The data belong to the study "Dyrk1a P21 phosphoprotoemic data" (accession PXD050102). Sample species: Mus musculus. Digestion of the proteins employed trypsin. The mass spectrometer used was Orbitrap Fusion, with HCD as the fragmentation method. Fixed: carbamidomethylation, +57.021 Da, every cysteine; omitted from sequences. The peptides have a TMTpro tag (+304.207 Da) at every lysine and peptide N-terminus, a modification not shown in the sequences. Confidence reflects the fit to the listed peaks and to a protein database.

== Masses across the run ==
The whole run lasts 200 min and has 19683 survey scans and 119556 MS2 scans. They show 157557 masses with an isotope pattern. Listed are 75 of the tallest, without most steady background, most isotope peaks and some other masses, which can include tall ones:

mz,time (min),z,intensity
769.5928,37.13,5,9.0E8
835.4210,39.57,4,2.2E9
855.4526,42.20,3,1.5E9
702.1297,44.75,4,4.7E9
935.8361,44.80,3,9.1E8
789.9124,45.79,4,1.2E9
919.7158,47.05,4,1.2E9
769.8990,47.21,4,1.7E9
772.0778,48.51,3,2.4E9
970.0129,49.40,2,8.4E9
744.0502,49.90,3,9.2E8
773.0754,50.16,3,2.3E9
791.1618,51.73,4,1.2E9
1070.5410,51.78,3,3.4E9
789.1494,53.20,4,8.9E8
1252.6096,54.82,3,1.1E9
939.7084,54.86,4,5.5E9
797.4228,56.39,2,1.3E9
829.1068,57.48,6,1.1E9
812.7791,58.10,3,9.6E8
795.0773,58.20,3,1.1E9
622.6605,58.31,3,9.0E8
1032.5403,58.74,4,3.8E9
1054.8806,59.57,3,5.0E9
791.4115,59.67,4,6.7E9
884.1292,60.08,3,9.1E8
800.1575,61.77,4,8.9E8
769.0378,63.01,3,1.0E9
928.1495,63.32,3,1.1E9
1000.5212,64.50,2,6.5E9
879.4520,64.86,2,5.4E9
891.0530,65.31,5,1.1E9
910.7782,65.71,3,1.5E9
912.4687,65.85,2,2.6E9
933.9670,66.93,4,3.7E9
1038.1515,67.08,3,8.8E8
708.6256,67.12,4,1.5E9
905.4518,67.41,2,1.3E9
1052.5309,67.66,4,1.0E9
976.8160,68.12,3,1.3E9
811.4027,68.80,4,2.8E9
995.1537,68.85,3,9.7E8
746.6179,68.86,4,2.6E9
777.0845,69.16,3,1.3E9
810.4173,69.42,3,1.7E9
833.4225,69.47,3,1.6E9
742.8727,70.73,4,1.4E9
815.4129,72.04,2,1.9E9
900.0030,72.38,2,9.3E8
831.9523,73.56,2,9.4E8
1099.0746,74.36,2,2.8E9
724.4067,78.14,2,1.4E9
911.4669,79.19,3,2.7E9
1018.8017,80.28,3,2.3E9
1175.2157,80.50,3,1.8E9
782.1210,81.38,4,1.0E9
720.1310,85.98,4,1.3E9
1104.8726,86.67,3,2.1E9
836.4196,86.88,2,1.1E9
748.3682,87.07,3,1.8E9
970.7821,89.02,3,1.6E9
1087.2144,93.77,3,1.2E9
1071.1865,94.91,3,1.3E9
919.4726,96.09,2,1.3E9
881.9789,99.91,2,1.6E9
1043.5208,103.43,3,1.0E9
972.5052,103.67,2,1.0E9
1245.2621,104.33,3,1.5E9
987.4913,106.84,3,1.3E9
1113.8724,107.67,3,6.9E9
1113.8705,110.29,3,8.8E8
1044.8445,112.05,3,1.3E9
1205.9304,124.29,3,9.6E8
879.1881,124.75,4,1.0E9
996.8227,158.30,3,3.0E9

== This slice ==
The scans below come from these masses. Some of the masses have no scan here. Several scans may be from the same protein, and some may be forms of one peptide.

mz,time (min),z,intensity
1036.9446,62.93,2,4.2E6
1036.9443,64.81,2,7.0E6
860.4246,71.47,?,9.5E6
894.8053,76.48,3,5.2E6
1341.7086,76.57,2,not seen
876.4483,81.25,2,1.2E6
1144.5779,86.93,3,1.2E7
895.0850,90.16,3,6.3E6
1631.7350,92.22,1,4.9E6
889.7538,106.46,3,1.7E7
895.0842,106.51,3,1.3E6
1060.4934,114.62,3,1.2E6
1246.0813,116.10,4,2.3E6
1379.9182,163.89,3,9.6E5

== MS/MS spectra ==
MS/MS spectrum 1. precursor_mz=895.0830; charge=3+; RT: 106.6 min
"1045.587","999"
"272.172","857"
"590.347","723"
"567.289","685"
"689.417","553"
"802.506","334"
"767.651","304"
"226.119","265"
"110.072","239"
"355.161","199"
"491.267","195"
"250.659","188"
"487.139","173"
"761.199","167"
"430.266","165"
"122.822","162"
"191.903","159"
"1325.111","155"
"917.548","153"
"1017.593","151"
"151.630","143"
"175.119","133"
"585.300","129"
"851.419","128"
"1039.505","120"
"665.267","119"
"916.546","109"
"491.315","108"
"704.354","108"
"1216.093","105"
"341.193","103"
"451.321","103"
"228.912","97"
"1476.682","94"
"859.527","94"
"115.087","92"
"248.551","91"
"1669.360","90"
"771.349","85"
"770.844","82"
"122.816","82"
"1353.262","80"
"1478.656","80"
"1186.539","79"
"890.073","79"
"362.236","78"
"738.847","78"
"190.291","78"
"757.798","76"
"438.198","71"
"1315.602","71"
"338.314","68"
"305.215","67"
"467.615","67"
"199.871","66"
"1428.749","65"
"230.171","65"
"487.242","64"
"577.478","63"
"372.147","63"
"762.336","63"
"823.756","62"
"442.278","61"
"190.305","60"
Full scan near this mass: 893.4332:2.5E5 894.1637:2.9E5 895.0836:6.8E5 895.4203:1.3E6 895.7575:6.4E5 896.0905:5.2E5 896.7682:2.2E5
Possible peptides:
#1 GLDVLGGEPQEM[+15.9949]STFHPES[+79.9663]PR (prob. 99%)
Source protein: Protocadherin Fat 3 (Fat3, Q8BNA6)
Fragment matches: 175.12 (y1), 272.17 (y2), 665.27 (y5), 362.24 (b1), 590.35 (b3), 689.42 (b4), 802.51 (b5), 859.53 (b6), 916.55 (b7), 1045.59 (b8), 341.19 (y3-98), 567.29 (y5-98), 704.35 (y6-98), 851.42 (y7-98), 1039.51 (y9-98), 1186.54 (y10-98), 770.84 (y13-98^2), 1017.59 (a8), 226.12 (internal PQ), 355.16 (internal EPQ), 110.07 (immonium H), 305.22 (cleaved tag), 771.35 (y13-98^2 13C)

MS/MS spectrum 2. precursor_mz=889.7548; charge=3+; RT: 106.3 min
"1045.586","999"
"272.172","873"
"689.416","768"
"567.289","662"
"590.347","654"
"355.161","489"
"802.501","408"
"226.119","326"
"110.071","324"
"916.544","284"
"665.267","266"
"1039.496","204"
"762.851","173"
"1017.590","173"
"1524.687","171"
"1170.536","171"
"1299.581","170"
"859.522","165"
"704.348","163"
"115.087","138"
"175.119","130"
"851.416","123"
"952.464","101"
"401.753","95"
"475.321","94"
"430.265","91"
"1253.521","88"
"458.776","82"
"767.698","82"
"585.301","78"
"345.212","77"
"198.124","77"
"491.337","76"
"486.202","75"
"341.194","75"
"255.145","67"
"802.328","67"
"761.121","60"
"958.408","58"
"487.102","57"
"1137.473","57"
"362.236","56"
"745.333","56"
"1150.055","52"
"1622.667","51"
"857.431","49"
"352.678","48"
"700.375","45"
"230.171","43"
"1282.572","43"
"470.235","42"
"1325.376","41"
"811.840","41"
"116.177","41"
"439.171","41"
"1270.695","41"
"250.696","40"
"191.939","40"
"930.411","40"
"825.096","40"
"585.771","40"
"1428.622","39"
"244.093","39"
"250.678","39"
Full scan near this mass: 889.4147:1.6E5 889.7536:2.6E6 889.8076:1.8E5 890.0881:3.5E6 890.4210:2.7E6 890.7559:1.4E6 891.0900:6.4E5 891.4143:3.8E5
Against scan 1, the neutral mass is about 15.98 Da lighter. Recurring here: scan 1's b4, b5, b6, b7, b8, y1, y2 and y5.
Possible peptides:
#1 GLDVLGGEPQEMSTFHPES[+79.9663]PR (prob. 99%)
Source protein: Protocadherin Fat 3 (Fat3, Q8BNA6)
Fragment matches: 175.12 (y1), 272.17 (y2), 439.17 (y3), 665.27 (y5), 802.33 (y6), 1137.47 (y9), 1622.67 (y13), 811.84 (y13^2), 362.24 (b1), 475.32 (b2), 590.35 (b3), 689.42 (b4), 802.50 (b5), 859.52 (b6), 916.54 (b7), 1045.59 (b8), 1270.70 (b10), 255.15 (y2-17), 341.19 (y3-98), 470.24 (y4-98), 567.29 (y5-98), 704.35 (y6-98), 352.68 (y6-98^2), 851.42 (y7-98), 952.46 (y8-98), 1039.50 (y9-98), 1170.54 (y10-98), 585.77 (y10-98^2), 1299.58 (y11-98), 1524.69 (y13-98), 762.85 (y13-98^2), 1017.59 (a8), 198.12 (internal PQ-28), 226.12 (internal PQ), 244.09 (internal GGE), 355.16 (internal EPQ), 486.20 (internal PQEM), 110.07 (immonium H)

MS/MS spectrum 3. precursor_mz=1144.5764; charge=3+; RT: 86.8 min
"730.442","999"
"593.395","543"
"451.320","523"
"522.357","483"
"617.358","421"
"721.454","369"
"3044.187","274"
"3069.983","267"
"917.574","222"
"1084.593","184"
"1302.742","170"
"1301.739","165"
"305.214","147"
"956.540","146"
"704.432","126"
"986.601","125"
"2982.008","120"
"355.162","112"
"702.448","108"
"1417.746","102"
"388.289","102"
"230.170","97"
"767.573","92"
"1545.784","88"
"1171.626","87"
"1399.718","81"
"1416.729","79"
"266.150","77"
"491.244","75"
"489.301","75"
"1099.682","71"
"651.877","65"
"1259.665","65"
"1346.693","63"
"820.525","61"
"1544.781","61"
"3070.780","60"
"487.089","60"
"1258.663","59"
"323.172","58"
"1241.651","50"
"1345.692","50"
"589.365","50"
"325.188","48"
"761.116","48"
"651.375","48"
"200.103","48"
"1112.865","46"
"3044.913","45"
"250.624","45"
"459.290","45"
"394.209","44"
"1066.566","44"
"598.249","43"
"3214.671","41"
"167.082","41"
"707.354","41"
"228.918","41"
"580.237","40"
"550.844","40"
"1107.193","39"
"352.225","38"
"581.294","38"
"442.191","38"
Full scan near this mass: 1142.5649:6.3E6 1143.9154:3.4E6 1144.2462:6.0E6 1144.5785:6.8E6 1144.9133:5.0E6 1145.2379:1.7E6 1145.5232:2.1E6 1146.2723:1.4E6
Possible peptides:
#1 T[+79.9663]TIFEINAS[+79.9663]SKDPSSQMM[+15.9949]RAK selected as M+1 (prob. 25%)
#2 T[+79.9663]TIFEINAS[+79.9663]SKDPSSQM[+15.9949]MRAK selected as M+1 (prob. 20%)
#3 T[+79.9663]TIFEINASS[+79.9663]KDPSSQM[+15.9949]MRAK selected as M+1 (prob. 15%)
#4 TT[+79.9663]IFEINAS[+79.9663]SKDPSSQM[+15.9949]MRAK selected as M+1 (prob. 15%)
Source protein: ATP-dependent RNA helicase DDX54 (Ddx54, Q8K4L0), if the peptide is right
Fragment matches under the best match: 451.32 (y1), 522.36 (y2), 956.54 (y5), 1084.59 (y6), 1171.63 (y7), 1258.66 (y8), 489.30 (b2-98), 305.21 (cleaved tag), 1259.67 (y8 13C)

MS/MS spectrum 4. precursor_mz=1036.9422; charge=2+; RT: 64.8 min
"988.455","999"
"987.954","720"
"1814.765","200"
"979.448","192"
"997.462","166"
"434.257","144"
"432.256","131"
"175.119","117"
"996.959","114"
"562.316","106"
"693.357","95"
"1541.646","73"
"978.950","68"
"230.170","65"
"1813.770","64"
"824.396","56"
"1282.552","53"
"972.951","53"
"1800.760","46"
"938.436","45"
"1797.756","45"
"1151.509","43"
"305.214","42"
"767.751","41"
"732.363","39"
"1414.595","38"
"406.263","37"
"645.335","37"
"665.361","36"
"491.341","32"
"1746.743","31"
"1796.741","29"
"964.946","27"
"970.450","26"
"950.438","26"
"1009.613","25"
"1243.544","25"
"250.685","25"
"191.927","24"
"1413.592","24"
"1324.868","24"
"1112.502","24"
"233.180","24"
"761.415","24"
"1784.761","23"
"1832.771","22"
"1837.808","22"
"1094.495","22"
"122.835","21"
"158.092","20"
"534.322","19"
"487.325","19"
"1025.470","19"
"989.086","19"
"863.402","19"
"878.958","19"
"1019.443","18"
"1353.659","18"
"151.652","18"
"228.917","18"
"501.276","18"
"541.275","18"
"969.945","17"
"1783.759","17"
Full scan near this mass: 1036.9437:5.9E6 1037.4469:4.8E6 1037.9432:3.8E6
Possible peptides:
#1 EQMMNSSMSSGS[+79.9663]GSLR (prob. 85%)
#2 EQMMNSSMSS[+79.9663]GSGSLR (prob. 10%)
Source protein: Disks large homolog 3 (Dlg3, P70175)
Fragment matches under the best match: 175.12 (y1), 432.26 (y4), 434.26 (b1), 562.32 (b2), 693.36 (b3), 824.40 (b4), 938.44 (b5), 1025.47 (b6), 1112.50 (b7), 1243.54 (b8), 158.09 (y1-17), 501.28 (y5-98), 645.34 (y7-98), 732.36 (y8-98), 863.40 (y9-98), 950.44 (y10-98), 1151.51 (y12-98), 1282.55 (y13-98), 1413.59 (y14-98), 1541.65 (y15-98), 1094.50 (b7-18), 406.26 (a1), 534.32 (a2), 665.36 (a3), 987.95 (p-98^2), 305.21 (cleaved tag), 988.46 (p-98^2 13C), 1414.60 (y14-98 13C)

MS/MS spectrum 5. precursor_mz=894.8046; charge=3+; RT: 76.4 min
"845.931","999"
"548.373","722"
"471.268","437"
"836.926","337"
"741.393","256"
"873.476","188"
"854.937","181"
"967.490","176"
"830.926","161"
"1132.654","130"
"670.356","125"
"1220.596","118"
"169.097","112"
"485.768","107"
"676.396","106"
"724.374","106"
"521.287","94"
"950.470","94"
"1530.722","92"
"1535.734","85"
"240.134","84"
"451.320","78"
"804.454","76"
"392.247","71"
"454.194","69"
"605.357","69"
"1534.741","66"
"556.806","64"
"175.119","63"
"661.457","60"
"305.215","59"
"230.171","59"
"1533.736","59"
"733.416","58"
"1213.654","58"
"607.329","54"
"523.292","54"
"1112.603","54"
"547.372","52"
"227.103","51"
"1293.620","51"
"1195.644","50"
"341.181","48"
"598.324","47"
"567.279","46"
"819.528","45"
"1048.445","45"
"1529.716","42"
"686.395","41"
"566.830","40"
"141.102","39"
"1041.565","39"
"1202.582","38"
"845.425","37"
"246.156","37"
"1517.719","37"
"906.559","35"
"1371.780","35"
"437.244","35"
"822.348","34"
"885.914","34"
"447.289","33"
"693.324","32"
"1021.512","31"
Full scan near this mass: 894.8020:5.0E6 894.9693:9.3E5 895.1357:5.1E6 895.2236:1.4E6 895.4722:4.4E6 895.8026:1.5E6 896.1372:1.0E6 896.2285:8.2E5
Possible peptides:
#1 AASAAGAS[+79.9663]PAATPAAPESGTIPK (prob. 99%)
Source protein: Alkyldihydroxyacetonephosphate synthase, peroxisomal (Agps, Q8C0I1)
Fragment matches: 451.32 (y1), 548.37 (y2), 661.46 (y3), 819.53 (y5), 906.56 (y6), 1132.65 (y8), 566.83 (y8^2), 1371.78 (y11), 686.40 (y11^2), 447.29 (b2), 605.36 (b4), 676.40 (b5), 733.42 (b6), 804.45 (b7), 873.48 (b8-98), 1041.57 (b10-98), 1112.60 (b11-98), 1213.65 (b12-98), 1293.62 (b12-18), 240.13 (internal PAA), 341.18 (internal PAAT), 305.22 (cleaved tag)

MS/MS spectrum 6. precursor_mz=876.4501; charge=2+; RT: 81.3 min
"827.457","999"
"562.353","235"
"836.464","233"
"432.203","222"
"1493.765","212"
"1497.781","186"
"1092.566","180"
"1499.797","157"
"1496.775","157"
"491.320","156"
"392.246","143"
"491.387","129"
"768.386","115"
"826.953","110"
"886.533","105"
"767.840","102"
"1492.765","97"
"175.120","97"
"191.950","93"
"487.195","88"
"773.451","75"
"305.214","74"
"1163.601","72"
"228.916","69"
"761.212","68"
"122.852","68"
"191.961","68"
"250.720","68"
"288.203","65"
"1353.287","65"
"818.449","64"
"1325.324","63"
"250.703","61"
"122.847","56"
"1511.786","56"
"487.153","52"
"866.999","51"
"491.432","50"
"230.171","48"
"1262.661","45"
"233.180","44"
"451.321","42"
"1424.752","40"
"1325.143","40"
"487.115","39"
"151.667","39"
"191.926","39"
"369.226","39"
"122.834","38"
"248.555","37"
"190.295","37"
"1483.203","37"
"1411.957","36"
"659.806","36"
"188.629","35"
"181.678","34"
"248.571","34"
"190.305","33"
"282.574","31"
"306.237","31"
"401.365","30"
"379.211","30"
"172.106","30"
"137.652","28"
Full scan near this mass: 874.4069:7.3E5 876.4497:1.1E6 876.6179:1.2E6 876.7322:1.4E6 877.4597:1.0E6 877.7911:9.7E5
Possible peptides:
#1 SVAPNLPAVS[+79.9663]PCR (prob. 99%)
Source protein: Protocadherin Fat 3 (Fat3, Q8BNA6)
Fragment matches: 175.12 (y1), 432.20 (y3), 392.25 (b1), 491.32 (b2), 562.35 (b3), 773.45 (b5), 886.53 (b6), 768.39 (y7-98), 1092.57 (y10-98), 1163.60 (y11-98), 1262.66 (y12-98), 827.46 (p-98^2), 305.21 (cleaved tag)

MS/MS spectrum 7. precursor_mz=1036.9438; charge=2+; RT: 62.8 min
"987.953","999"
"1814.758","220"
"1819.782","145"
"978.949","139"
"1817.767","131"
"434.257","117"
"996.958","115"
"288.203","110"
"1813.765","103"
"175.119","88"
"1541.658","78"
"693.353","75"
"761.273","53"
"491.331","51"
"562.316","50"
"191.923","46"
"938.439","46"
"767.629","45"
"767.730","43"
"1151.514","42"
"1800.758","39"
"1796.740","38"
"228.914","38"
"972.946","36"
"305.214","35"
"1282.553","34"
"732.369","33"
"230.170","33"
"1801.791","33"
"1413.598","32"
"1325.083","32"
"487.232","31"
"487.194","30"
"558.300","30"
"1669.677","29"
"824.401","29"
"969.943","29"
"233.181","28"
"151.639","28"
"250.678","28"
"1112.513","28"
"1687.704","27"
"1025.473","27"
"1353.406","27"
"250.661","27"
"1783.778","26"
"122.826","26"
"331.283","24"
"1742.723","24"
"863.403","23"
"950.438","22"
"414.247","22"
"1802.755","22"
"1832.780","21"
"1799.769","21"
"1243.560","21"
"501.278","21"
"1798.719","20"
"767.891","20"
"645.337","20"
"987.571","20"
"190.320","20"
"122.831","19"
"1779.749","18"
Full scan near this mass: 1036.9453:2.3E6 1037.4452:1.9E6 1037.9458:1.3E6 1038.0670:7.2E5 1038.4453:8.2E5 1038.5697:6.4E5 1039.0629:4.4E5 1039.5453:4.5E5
The same precursor as scan 4, but 2 min earlier. A modification may sit on another residue here, which would move the fragments between the two sites. Recurring here: that scan's b1, b2, b3, b4, b5, b6, b7 and y1.
Possible peptides:
#1 EQMMNSSMSSGSGS[+79.9663]LR (prob. 80%)
#2 EQMMNSSMSSGS[+79.9663]GSLR (prob. 15%)
Source protein: Disks large homolog 3 (Dlg3, P70175)
Fragment matches under the best match: 175.12 (y1), 288.20 (y2), 434.26 (b1), 562.32 (b2), 693.35 (b3), 824.40 (b4), 938.44 (b5), 1025.47 (b6), 1112.51 (b7), 414.25 (y4-98), 501.28 (y5-98), 558.30 (y6-98), 645.34 (y7-98), 732.37 (y8-98), 863.40 (y9-98), 950.44 (y10-98), 1151.51 (y12-98), 1282.55 (y13-98), 1413.60 (y14-98), 1541.66 (y15-98), 1687.70 (b14-98), 987.95 (p-98^2), 305.21 (cleaved tag)

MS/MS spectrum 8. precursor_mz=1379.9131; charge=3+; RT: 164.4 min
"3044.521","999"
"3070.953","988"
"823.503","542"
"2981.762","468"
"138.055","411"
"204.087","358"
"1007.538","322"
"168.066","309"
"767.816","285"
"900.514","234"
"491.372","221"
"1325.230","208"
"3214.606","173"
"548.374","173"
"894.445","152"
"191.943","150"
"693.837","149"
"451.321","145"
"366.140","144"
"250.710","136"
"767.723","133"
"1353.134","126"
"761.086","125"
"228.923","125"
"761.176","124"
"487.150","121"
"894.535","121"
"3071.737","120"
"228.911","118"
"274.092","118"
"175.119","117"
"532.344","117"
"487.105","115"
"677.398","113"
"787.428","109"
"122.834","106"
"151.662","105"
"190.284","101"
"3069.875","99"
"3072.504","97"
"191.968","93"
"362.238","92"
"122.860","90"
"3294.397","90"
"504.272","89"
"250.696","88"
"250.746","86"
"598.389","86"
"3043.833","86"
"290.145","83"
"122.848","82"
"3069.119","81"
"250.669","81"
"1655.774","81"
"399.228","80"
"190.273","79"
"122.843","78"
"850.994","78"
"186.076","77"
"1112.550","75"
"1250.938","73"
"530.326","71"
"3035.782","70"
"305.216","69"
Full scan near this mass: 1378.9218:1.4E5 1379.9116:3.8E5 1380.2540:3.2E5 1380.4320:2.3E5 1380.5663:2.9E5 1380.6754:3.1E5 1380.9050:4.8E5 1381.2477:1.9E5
Possible peptides:
#1 GPAFCGLYDTSSLLQYCNDDNLS[+79.9663]GTS[+79.9663]GM[+15.9949]EVDDR (prob. 10%)
#2 GPAFCGLYDTSSLLQYCNDDNLS[+79.9663]GT[+79.9663]SGM[+15.9949]EVDDR (prob. 5%)
#3 GPAFCGLYDTSSLLQYCNDDNLSGT[+79.9663]S[+79.9663]GM[+15.9949]EVDDR (prob. 5%)
Source protein: Isoform 3 of Echinoderm microtubule-associated protein-like 2 (Eml2, Q7TNG5-3), if the peptide is right
Fragment matches under the best match: 175.12 (y1), 290.15 (y2), 362.24 (b1), 530.33 (b3), 677.40 (b4), 894.45 (b6), 1007.54 (b7), 305.22 (cleaved tag)

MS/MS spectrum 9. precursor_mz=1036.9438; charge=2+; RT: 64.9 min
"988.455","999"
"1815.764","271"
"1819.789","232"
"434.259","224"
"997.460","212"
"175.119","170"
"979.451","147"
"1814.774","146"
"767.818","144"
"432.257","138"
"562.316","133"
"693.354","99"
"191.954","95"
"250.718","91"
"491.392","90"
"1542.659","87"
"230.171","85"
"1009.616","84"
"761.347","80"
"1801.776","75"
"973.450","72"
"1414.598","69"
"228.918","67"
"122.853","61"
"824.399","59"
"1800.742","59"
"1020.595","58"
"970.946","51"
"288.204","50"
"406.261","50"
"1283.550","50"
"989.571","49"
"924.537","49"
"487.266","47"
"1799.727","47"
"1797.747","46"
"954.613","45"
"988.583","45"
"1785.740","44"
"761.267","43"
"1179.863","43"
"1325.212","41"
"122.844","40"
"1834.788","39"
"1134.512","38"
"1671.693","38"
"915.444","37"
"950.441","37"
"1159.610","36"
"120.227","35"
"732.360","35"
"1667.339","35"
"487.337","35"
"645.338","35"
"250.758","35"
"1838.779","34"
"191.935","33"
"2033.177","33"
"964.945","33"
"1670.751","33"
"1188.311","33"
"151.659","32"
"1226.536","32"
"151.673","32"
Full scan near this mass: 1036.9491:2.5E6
Possible peptides:
#1 EQMMNSSMSSGS[+79.9663]GSLR (prob. 45%)
#2 EQMMNSSMSS[+79.9663]GSGSLR (prob. 35%)
#3 EQMMNSSMS[+79.9663]SGSGSLR (prob. 10%)
Source protein: Disks large homolog 3 (Dlg3, P70175)
Fragment matches under the best match: 175.12 (y1), 288.20 (y2), 432.26 (y4), 434.26 (b1), 562.32 (b2), 693.35 (b3), 824.40 (b4), 645.34 (y7-98), 732.36 (y8-98), 950.44 (y10-98), 406.26 (a1)

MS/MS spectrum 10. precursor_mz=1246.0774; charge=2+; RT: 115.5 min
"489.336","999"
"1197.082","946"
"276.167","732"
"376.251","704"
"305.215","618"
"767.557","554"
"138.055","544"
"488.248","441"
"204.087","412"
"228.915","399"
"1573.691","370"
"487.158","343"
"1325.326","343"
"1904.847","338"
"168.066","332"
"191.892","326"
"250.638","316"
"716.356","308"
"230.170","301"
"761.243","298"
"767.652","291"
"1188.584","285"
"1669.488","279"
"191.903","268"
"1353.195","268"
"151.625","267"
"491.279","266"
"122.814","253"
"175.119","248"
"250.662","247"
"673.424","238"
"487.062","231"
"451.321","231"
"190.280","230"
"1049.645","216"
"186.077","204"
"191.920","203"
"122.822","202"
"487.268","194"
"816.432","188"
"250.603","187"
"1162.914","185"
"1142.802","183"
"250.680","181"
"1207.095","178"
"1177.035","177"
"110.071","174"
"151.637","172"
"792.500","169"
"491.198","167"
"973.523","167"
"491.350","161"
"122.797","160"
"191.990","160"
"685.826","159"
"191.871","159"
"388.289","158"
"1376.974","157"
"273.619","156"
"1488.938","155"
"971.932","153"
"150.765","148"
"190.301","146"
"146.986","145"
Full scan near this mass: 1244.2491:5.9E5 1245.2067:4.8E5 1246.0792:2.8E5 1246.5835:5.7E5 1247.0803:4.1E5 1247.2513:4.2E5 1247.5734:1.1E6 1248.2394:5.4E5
Possible peptides:
#1 ALPSFPTS[+79.9663]ECVSDVEPDTR (prob. 45%)
#2 ALPSFPTSECVS[+79.9663]DVEPDTR (prob. 25%)
#3 ALPSFPT[+79.9663]SECVSDVEPDTR (prob. 20%)
Source protein: ATP-dependent RNA helicase DDX54 (Ddx54, Q8K4L0)
Fragment matches under the best match: 175.12 (y1), 276.17 (y2), 488.25 (y4), 716.36 (y6), 376.25 (b1), 489.34 (b2), 673.42 (b4), 1573.69 (y14-98), 1904.85 (y17-98), 1197.08 (p-98^2), 305.22 (cleaved tag)

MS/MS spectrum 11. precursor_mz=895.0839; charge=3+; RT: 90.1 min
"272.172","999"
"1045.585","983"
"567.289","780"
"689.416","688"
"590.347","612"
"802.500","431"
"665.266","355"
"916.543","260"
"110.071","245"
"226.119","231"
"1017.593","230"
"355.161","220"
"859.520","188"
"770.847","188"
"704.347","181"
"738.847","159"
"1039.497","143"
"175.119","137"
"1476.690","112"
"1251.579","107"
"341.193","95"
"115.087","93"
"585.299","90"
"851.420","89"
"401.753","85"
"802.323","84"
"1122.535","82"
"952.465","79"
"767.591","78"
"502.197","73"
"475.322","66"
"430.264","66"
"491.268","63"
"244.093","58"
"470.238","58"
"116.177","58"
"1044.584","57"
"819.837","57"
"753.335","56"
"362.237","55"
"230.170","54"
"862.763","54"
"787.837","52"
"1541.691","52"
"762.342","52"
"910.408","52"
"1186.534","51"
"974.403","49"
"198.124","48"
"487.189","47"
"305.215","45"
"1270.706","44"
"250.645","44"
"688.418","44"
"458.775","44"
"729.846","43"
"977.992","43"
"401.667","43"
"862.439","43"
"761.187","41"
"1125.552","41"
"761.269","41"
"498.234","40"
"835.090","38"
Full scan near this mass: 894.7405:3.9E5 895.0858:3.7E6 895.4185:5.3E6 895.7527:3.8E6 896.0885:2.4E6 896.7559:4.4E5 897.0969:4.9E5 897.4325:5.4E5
Same precursor as scan 1, but 17 min earlier. Recurring here: that scan's b4, b5, b6, b7, b8, y1, y2 and y5.
Possible peptides:
#1 GLDVLGGEPQEM[+15.9949]STFHPES[+79.9663]PR (prob. 99%)
Source protein: Protocadherin Fat 3 (Fat3, Q8BNA6)
Fragment matches: 175.12 (y1), 272.17 (y2), 665.27 (y5), 802.32 (y6), 401.67 (y6^2), 819.84 (y13^2), 362.24 (b1), 475.32 (b2), 590.35 (b3), 689.42 (b4), 802.50 (b5), 859.52 (b6), 916.54 (b7), 1045.59 (b8), 1270.71 (b10), 341.19 (y3-98), 470.24 (y4-98), 567.29 (y5-98), 704.35 (y6-98), 851.42 (y7-98), 952.47 (y8-98), 1039.50 (y9-98), 1186.53 (y10-98), 770.85 (y13-98^2), 787.84 (y13-64^2), 1017.59 (a8), 198.12 (internal PQ-28), 226.12 (internal PQ), 244.09 (internal GGE), 355.16 (internal EPQ), 502.20 (internal PQEM[+15.9949]), 110.07 (immonium H), 305.22 (cleaved tag)

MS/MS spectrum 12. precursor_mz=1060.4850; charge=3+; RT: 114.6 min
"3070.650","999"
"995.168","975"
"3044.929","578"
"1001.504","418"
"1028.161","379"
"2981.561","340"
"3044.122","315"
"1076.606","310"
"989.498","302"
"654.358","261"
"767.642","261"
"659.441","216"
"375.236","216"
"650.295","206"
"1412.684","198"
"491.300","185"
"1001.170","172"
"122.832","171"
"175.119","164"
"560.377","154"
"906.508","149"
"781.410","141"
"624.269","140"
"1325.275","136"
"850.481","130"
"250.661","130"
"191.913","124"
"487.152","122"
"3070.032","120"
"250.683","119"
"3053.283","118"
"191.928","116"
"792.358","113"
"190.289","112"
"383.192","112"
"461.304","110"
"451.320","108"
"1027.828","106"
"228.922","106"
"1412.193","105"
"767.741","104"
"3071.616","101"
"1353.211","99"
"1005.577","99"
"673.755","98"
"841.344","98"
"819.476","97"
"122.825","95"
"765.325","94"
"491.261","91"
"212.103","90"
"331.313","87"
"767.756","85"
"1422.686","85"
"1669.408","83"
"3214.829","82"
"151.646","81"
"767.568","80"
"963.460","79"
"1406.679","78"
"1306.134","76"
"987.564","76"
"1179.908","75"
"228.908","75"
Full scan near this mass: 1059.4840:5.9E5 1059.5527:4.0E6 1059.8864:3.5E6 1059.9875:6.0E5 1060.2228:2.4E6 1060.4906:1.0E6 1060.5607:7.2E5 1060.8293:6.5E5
Possible peptides:
#1 GVVVCSVAPNLPAVS[+79.9663]PCRS[+79.9663]DCDSIR (prob. 99%)
Source protein: Protocadherin Fat 3 (Fat3, Q8BNA6)
Fragment matches: 175.12 (y1), 375.24 (y3), 650.30 (y5), 765.33 (y6), 461.30 (b2), 560.38 (b3), 659.44 (b4), 819.48 (b5), 906.51 (b6), 1005.58 (b7), 1076.61 (b8), 624.27 (y10-98^2), 841.34 (y14-98^2), 987.56 (b7-18), 1027.83 (p-98^3), 1028.16 (p-98^3 13C)

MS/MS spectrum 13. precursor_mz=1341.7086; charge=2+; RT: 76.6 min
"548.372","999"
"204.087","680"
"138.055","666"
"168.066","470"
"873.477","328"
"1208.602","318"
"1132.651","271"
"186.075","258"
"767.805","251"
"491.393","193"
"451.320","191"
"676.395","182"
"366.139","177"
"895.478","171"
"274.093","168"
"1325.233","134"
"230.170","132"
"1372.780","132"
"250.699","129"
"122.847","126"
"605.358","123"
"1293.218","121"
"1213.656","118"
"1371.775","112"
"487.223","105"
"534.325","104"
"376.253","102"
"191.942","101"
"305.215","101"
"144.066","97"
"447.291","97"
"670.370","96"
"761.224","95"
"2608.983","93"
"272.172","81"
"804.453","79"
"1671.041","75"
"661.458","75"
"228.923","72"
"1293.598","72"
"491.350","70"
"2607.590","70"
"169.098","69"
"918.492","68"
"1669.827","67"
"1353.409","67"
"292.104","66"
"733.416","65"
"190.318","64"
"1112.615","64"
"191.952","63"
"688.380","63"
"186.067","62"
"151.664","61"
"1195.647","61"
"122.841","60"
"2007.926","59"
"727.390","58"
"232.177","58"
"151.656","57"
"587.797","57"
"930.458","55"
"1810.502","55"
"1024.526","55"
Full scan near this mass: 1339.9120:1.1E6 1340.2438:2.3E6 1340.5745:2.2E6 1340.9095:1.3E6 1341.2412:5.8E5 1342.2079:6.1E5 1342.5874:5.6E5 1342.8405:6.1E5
Same neutral mass as scan 5, at another charge and at about the same time. Shared peaks include that scan's b5, b6, b7, y1, y2, y3, y8 and y11.
Possible peptides:
#1 AASAAGAS[+79.9663]PAATPAAPESGTIPK (prob. 95%)
Source protein: Alkyldihydroxyacetonephosphate synthase, peroxisomal (Agps, Q8C0I1)
Fragment matches: 451.32 (y1), 548.37 (y2), 661.46 (y3), 1132.65 (y8), 1371.78 (y11), 376.25 (b1), 447.29 (b2), 534.33 (b3), 605.36 (b4), 676.40 (b5), 733.42 (b6), 804.45 (b7), 873.48 (b8-98), 1213.66 (b12-98), 305.22 (cleaved tag), 1372.78 (y11 13C)

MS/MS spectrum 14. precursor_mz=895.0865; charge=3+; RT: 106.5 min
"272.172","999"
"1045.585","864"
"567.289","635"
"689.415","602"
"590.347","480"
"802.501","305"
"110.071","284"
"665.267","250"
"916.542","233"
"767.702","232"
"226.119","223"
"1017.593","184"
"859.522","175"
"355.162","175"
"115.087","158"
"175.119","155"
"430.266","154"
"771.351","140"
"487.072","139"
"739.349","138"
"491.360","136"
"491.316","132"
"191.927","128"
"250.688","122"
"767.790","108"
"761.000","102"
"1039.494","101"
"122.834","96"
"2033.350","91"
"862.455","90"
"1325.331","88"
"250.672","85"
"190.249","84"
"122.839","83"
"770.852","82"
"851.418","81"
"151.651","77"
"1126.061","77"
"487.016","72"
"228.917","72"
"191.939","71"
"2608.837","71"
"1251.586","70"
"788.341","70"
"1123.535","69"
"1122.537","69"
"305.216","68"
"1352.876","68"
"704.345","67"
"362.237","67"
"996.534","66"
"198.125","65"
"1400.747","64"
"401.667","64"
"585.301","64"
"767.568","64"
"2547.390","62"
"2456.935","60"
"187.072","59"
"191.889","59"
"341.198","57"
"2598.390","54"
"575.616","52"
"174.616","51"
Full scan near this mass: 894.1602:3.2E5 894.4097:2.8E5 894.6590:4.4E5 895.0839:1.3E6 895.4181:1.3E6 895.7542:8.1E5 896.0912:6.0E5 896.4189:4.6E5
Same precursor as scan 11, but 16 min later. Shared peaks include that scan's b5, b6, b7, b8, y1, y2, y5 and y6^2.
Possible peptides:
#1 GLDVLGGEPQEM[+15.9949]STFHPES[+79.9663]PR (prob. 99%)
Source protein: Protocadherin Fat 3 (Fat3, Q8BNA6)
Fragment matches: 175.12 (y1), 272.17 (y2), 665.27 (y5), 401.67 (y6^2), 362.24 (b1), 590.35 (b3), 689.42 (b4), 802.50 (b5), 859.52 (b6), 916.54 (b7), 1045.59 (b8), 567.29 (y5-98), 704.35 (y6-98), 851.42 (y7-98), 1039.49 (y9-98), 770.85 (y13-98^2), 1017.59 (a8), 187.07 (internal GE), 198.13 (internal PQ-28), 226.12 (internal PQ), 355.16 (internal EPQ), 110.07 (immonium H), 305.22 (cleaved tag), 771.35 (y13-98^2 13C)

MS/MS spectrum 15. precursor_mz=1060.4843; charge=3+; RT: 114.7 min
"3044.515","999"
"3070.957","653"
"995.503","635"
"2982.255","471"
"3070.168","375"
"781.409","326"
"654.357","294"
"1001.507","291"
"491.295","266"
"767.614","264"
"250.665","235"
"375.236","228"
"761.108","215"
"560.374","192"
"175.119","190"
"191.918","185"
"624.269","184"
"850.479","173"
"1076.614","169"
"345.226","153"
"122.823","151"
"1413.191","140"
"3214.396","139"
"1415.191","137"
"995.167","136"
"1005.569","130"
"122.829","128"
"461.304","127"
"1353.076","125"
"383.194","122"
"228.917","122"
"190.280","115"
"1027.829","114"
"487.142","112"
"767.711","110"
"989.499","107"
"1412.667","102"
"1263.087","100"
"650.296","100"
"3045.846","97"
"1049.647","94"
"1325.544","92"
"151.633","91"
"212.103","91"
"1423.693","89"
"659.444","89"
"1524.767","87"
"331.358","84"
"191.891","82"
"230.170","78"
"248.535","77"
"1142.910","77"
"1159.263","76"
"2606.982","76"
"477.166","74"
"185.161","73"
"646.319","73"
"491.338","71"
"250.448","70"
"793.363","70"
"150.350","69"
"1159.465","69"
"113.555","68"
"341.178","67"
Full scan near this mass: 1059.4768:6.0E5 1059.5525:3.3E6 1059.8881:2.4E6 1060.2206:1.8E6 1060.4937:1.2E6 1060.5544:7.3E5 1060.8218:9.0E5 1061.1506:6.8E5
Same precursor as scan 12 and at about the same time. Shared peaks include scan 12's b2, b3, b4, b7, b8, y1, y3 and y5.
Possible peptides:
#1 GVVVCSVAPNLPAVS[+79.9663]PCRS[+79.9663]DCDSIR (prob. 90%)
Source protein: Protocadherin Fat 3 (Fat3, Q8BNA6)
Fragment matches: 175.12 (y1), 375.24 (y3), 650.30 (y5), 461.30 (b2), 560.37 (b3), 659.44 (b4), 1005.57 (b7), 1076.61 (b8), 624.27 (y10-98^2), 1027.83 (p-98^3)

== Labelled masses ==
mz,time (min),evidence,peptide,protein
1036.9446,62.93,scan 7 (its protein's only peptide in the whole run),EQMMNSSMSSGSGS[+79.9663]LR (site uncertain),Dlg3 (rests on one peptide)
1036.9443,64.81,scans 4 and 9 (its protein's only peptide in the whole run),EQMMNSSMSSGS[+79.9663]GSLR (site uncertain),Dlg3 (rests on one peptide)
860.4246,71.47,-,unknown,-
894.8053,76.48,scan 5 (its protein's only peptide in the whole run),AASAAGAS[+79.9663]PAATPAAPESGTIPK,Agps (rests on one peptide)
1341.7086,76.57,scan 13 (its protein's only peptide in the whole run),AASAAGAS[+79.9663]PAATPAAPESGTIPK,Agps (rests on one peptide)
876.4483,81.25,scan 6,SVAPNLPAVS[+79.9663]PCR,Fat3
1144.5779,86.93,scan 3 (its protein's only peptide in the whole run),T[+79.9663]TIFEINAS[+79.9663]SKDPSSQMM[+15.9949]RAK selected as M+1 (only a guess),"Ddx54, if the peptide is right (rests on one peptide)"
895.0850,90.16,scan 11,GLDVLGGEPQEM[+15.9949]STFHPES[+79.9663]PR,Fat3
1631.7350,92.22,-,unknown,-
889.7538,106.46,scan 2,GLDVLGGEPQEMSTFHPES[+79.9663]PR,Fat3
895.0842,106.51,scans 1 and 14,GLDVLGGEPQEM[+15.9949]STFHPES[+79.9663]PR,Fat3
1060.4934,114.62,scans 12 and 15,GVVVCSVAPNLPAVS[+79.9663]PCRS[+79.9663]DCDSIR,Fat3
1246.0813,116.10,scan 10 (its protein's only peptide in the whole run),ALPSFPTS[+79.9663]ECVSDVEPDTR (site uncertain),Ddx54 (rests on one peptide)
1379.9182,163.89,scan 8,GPAFCGLYDTSSLLQYCNDDNLS[+79.9663]GTS[+79.9663]GM[+15.9949]EVDDR (only a guess),"Eml2, if the peptide is right"

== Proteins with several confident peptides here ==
- Scans 1, 2, 6, 11, 12, 14 and 15: 3 peptides of Protocadherin Fat 3 (Fat3, Q8BNA6). These scans cover residues 4250-4270 and 4277-4301 of its 4555 residues.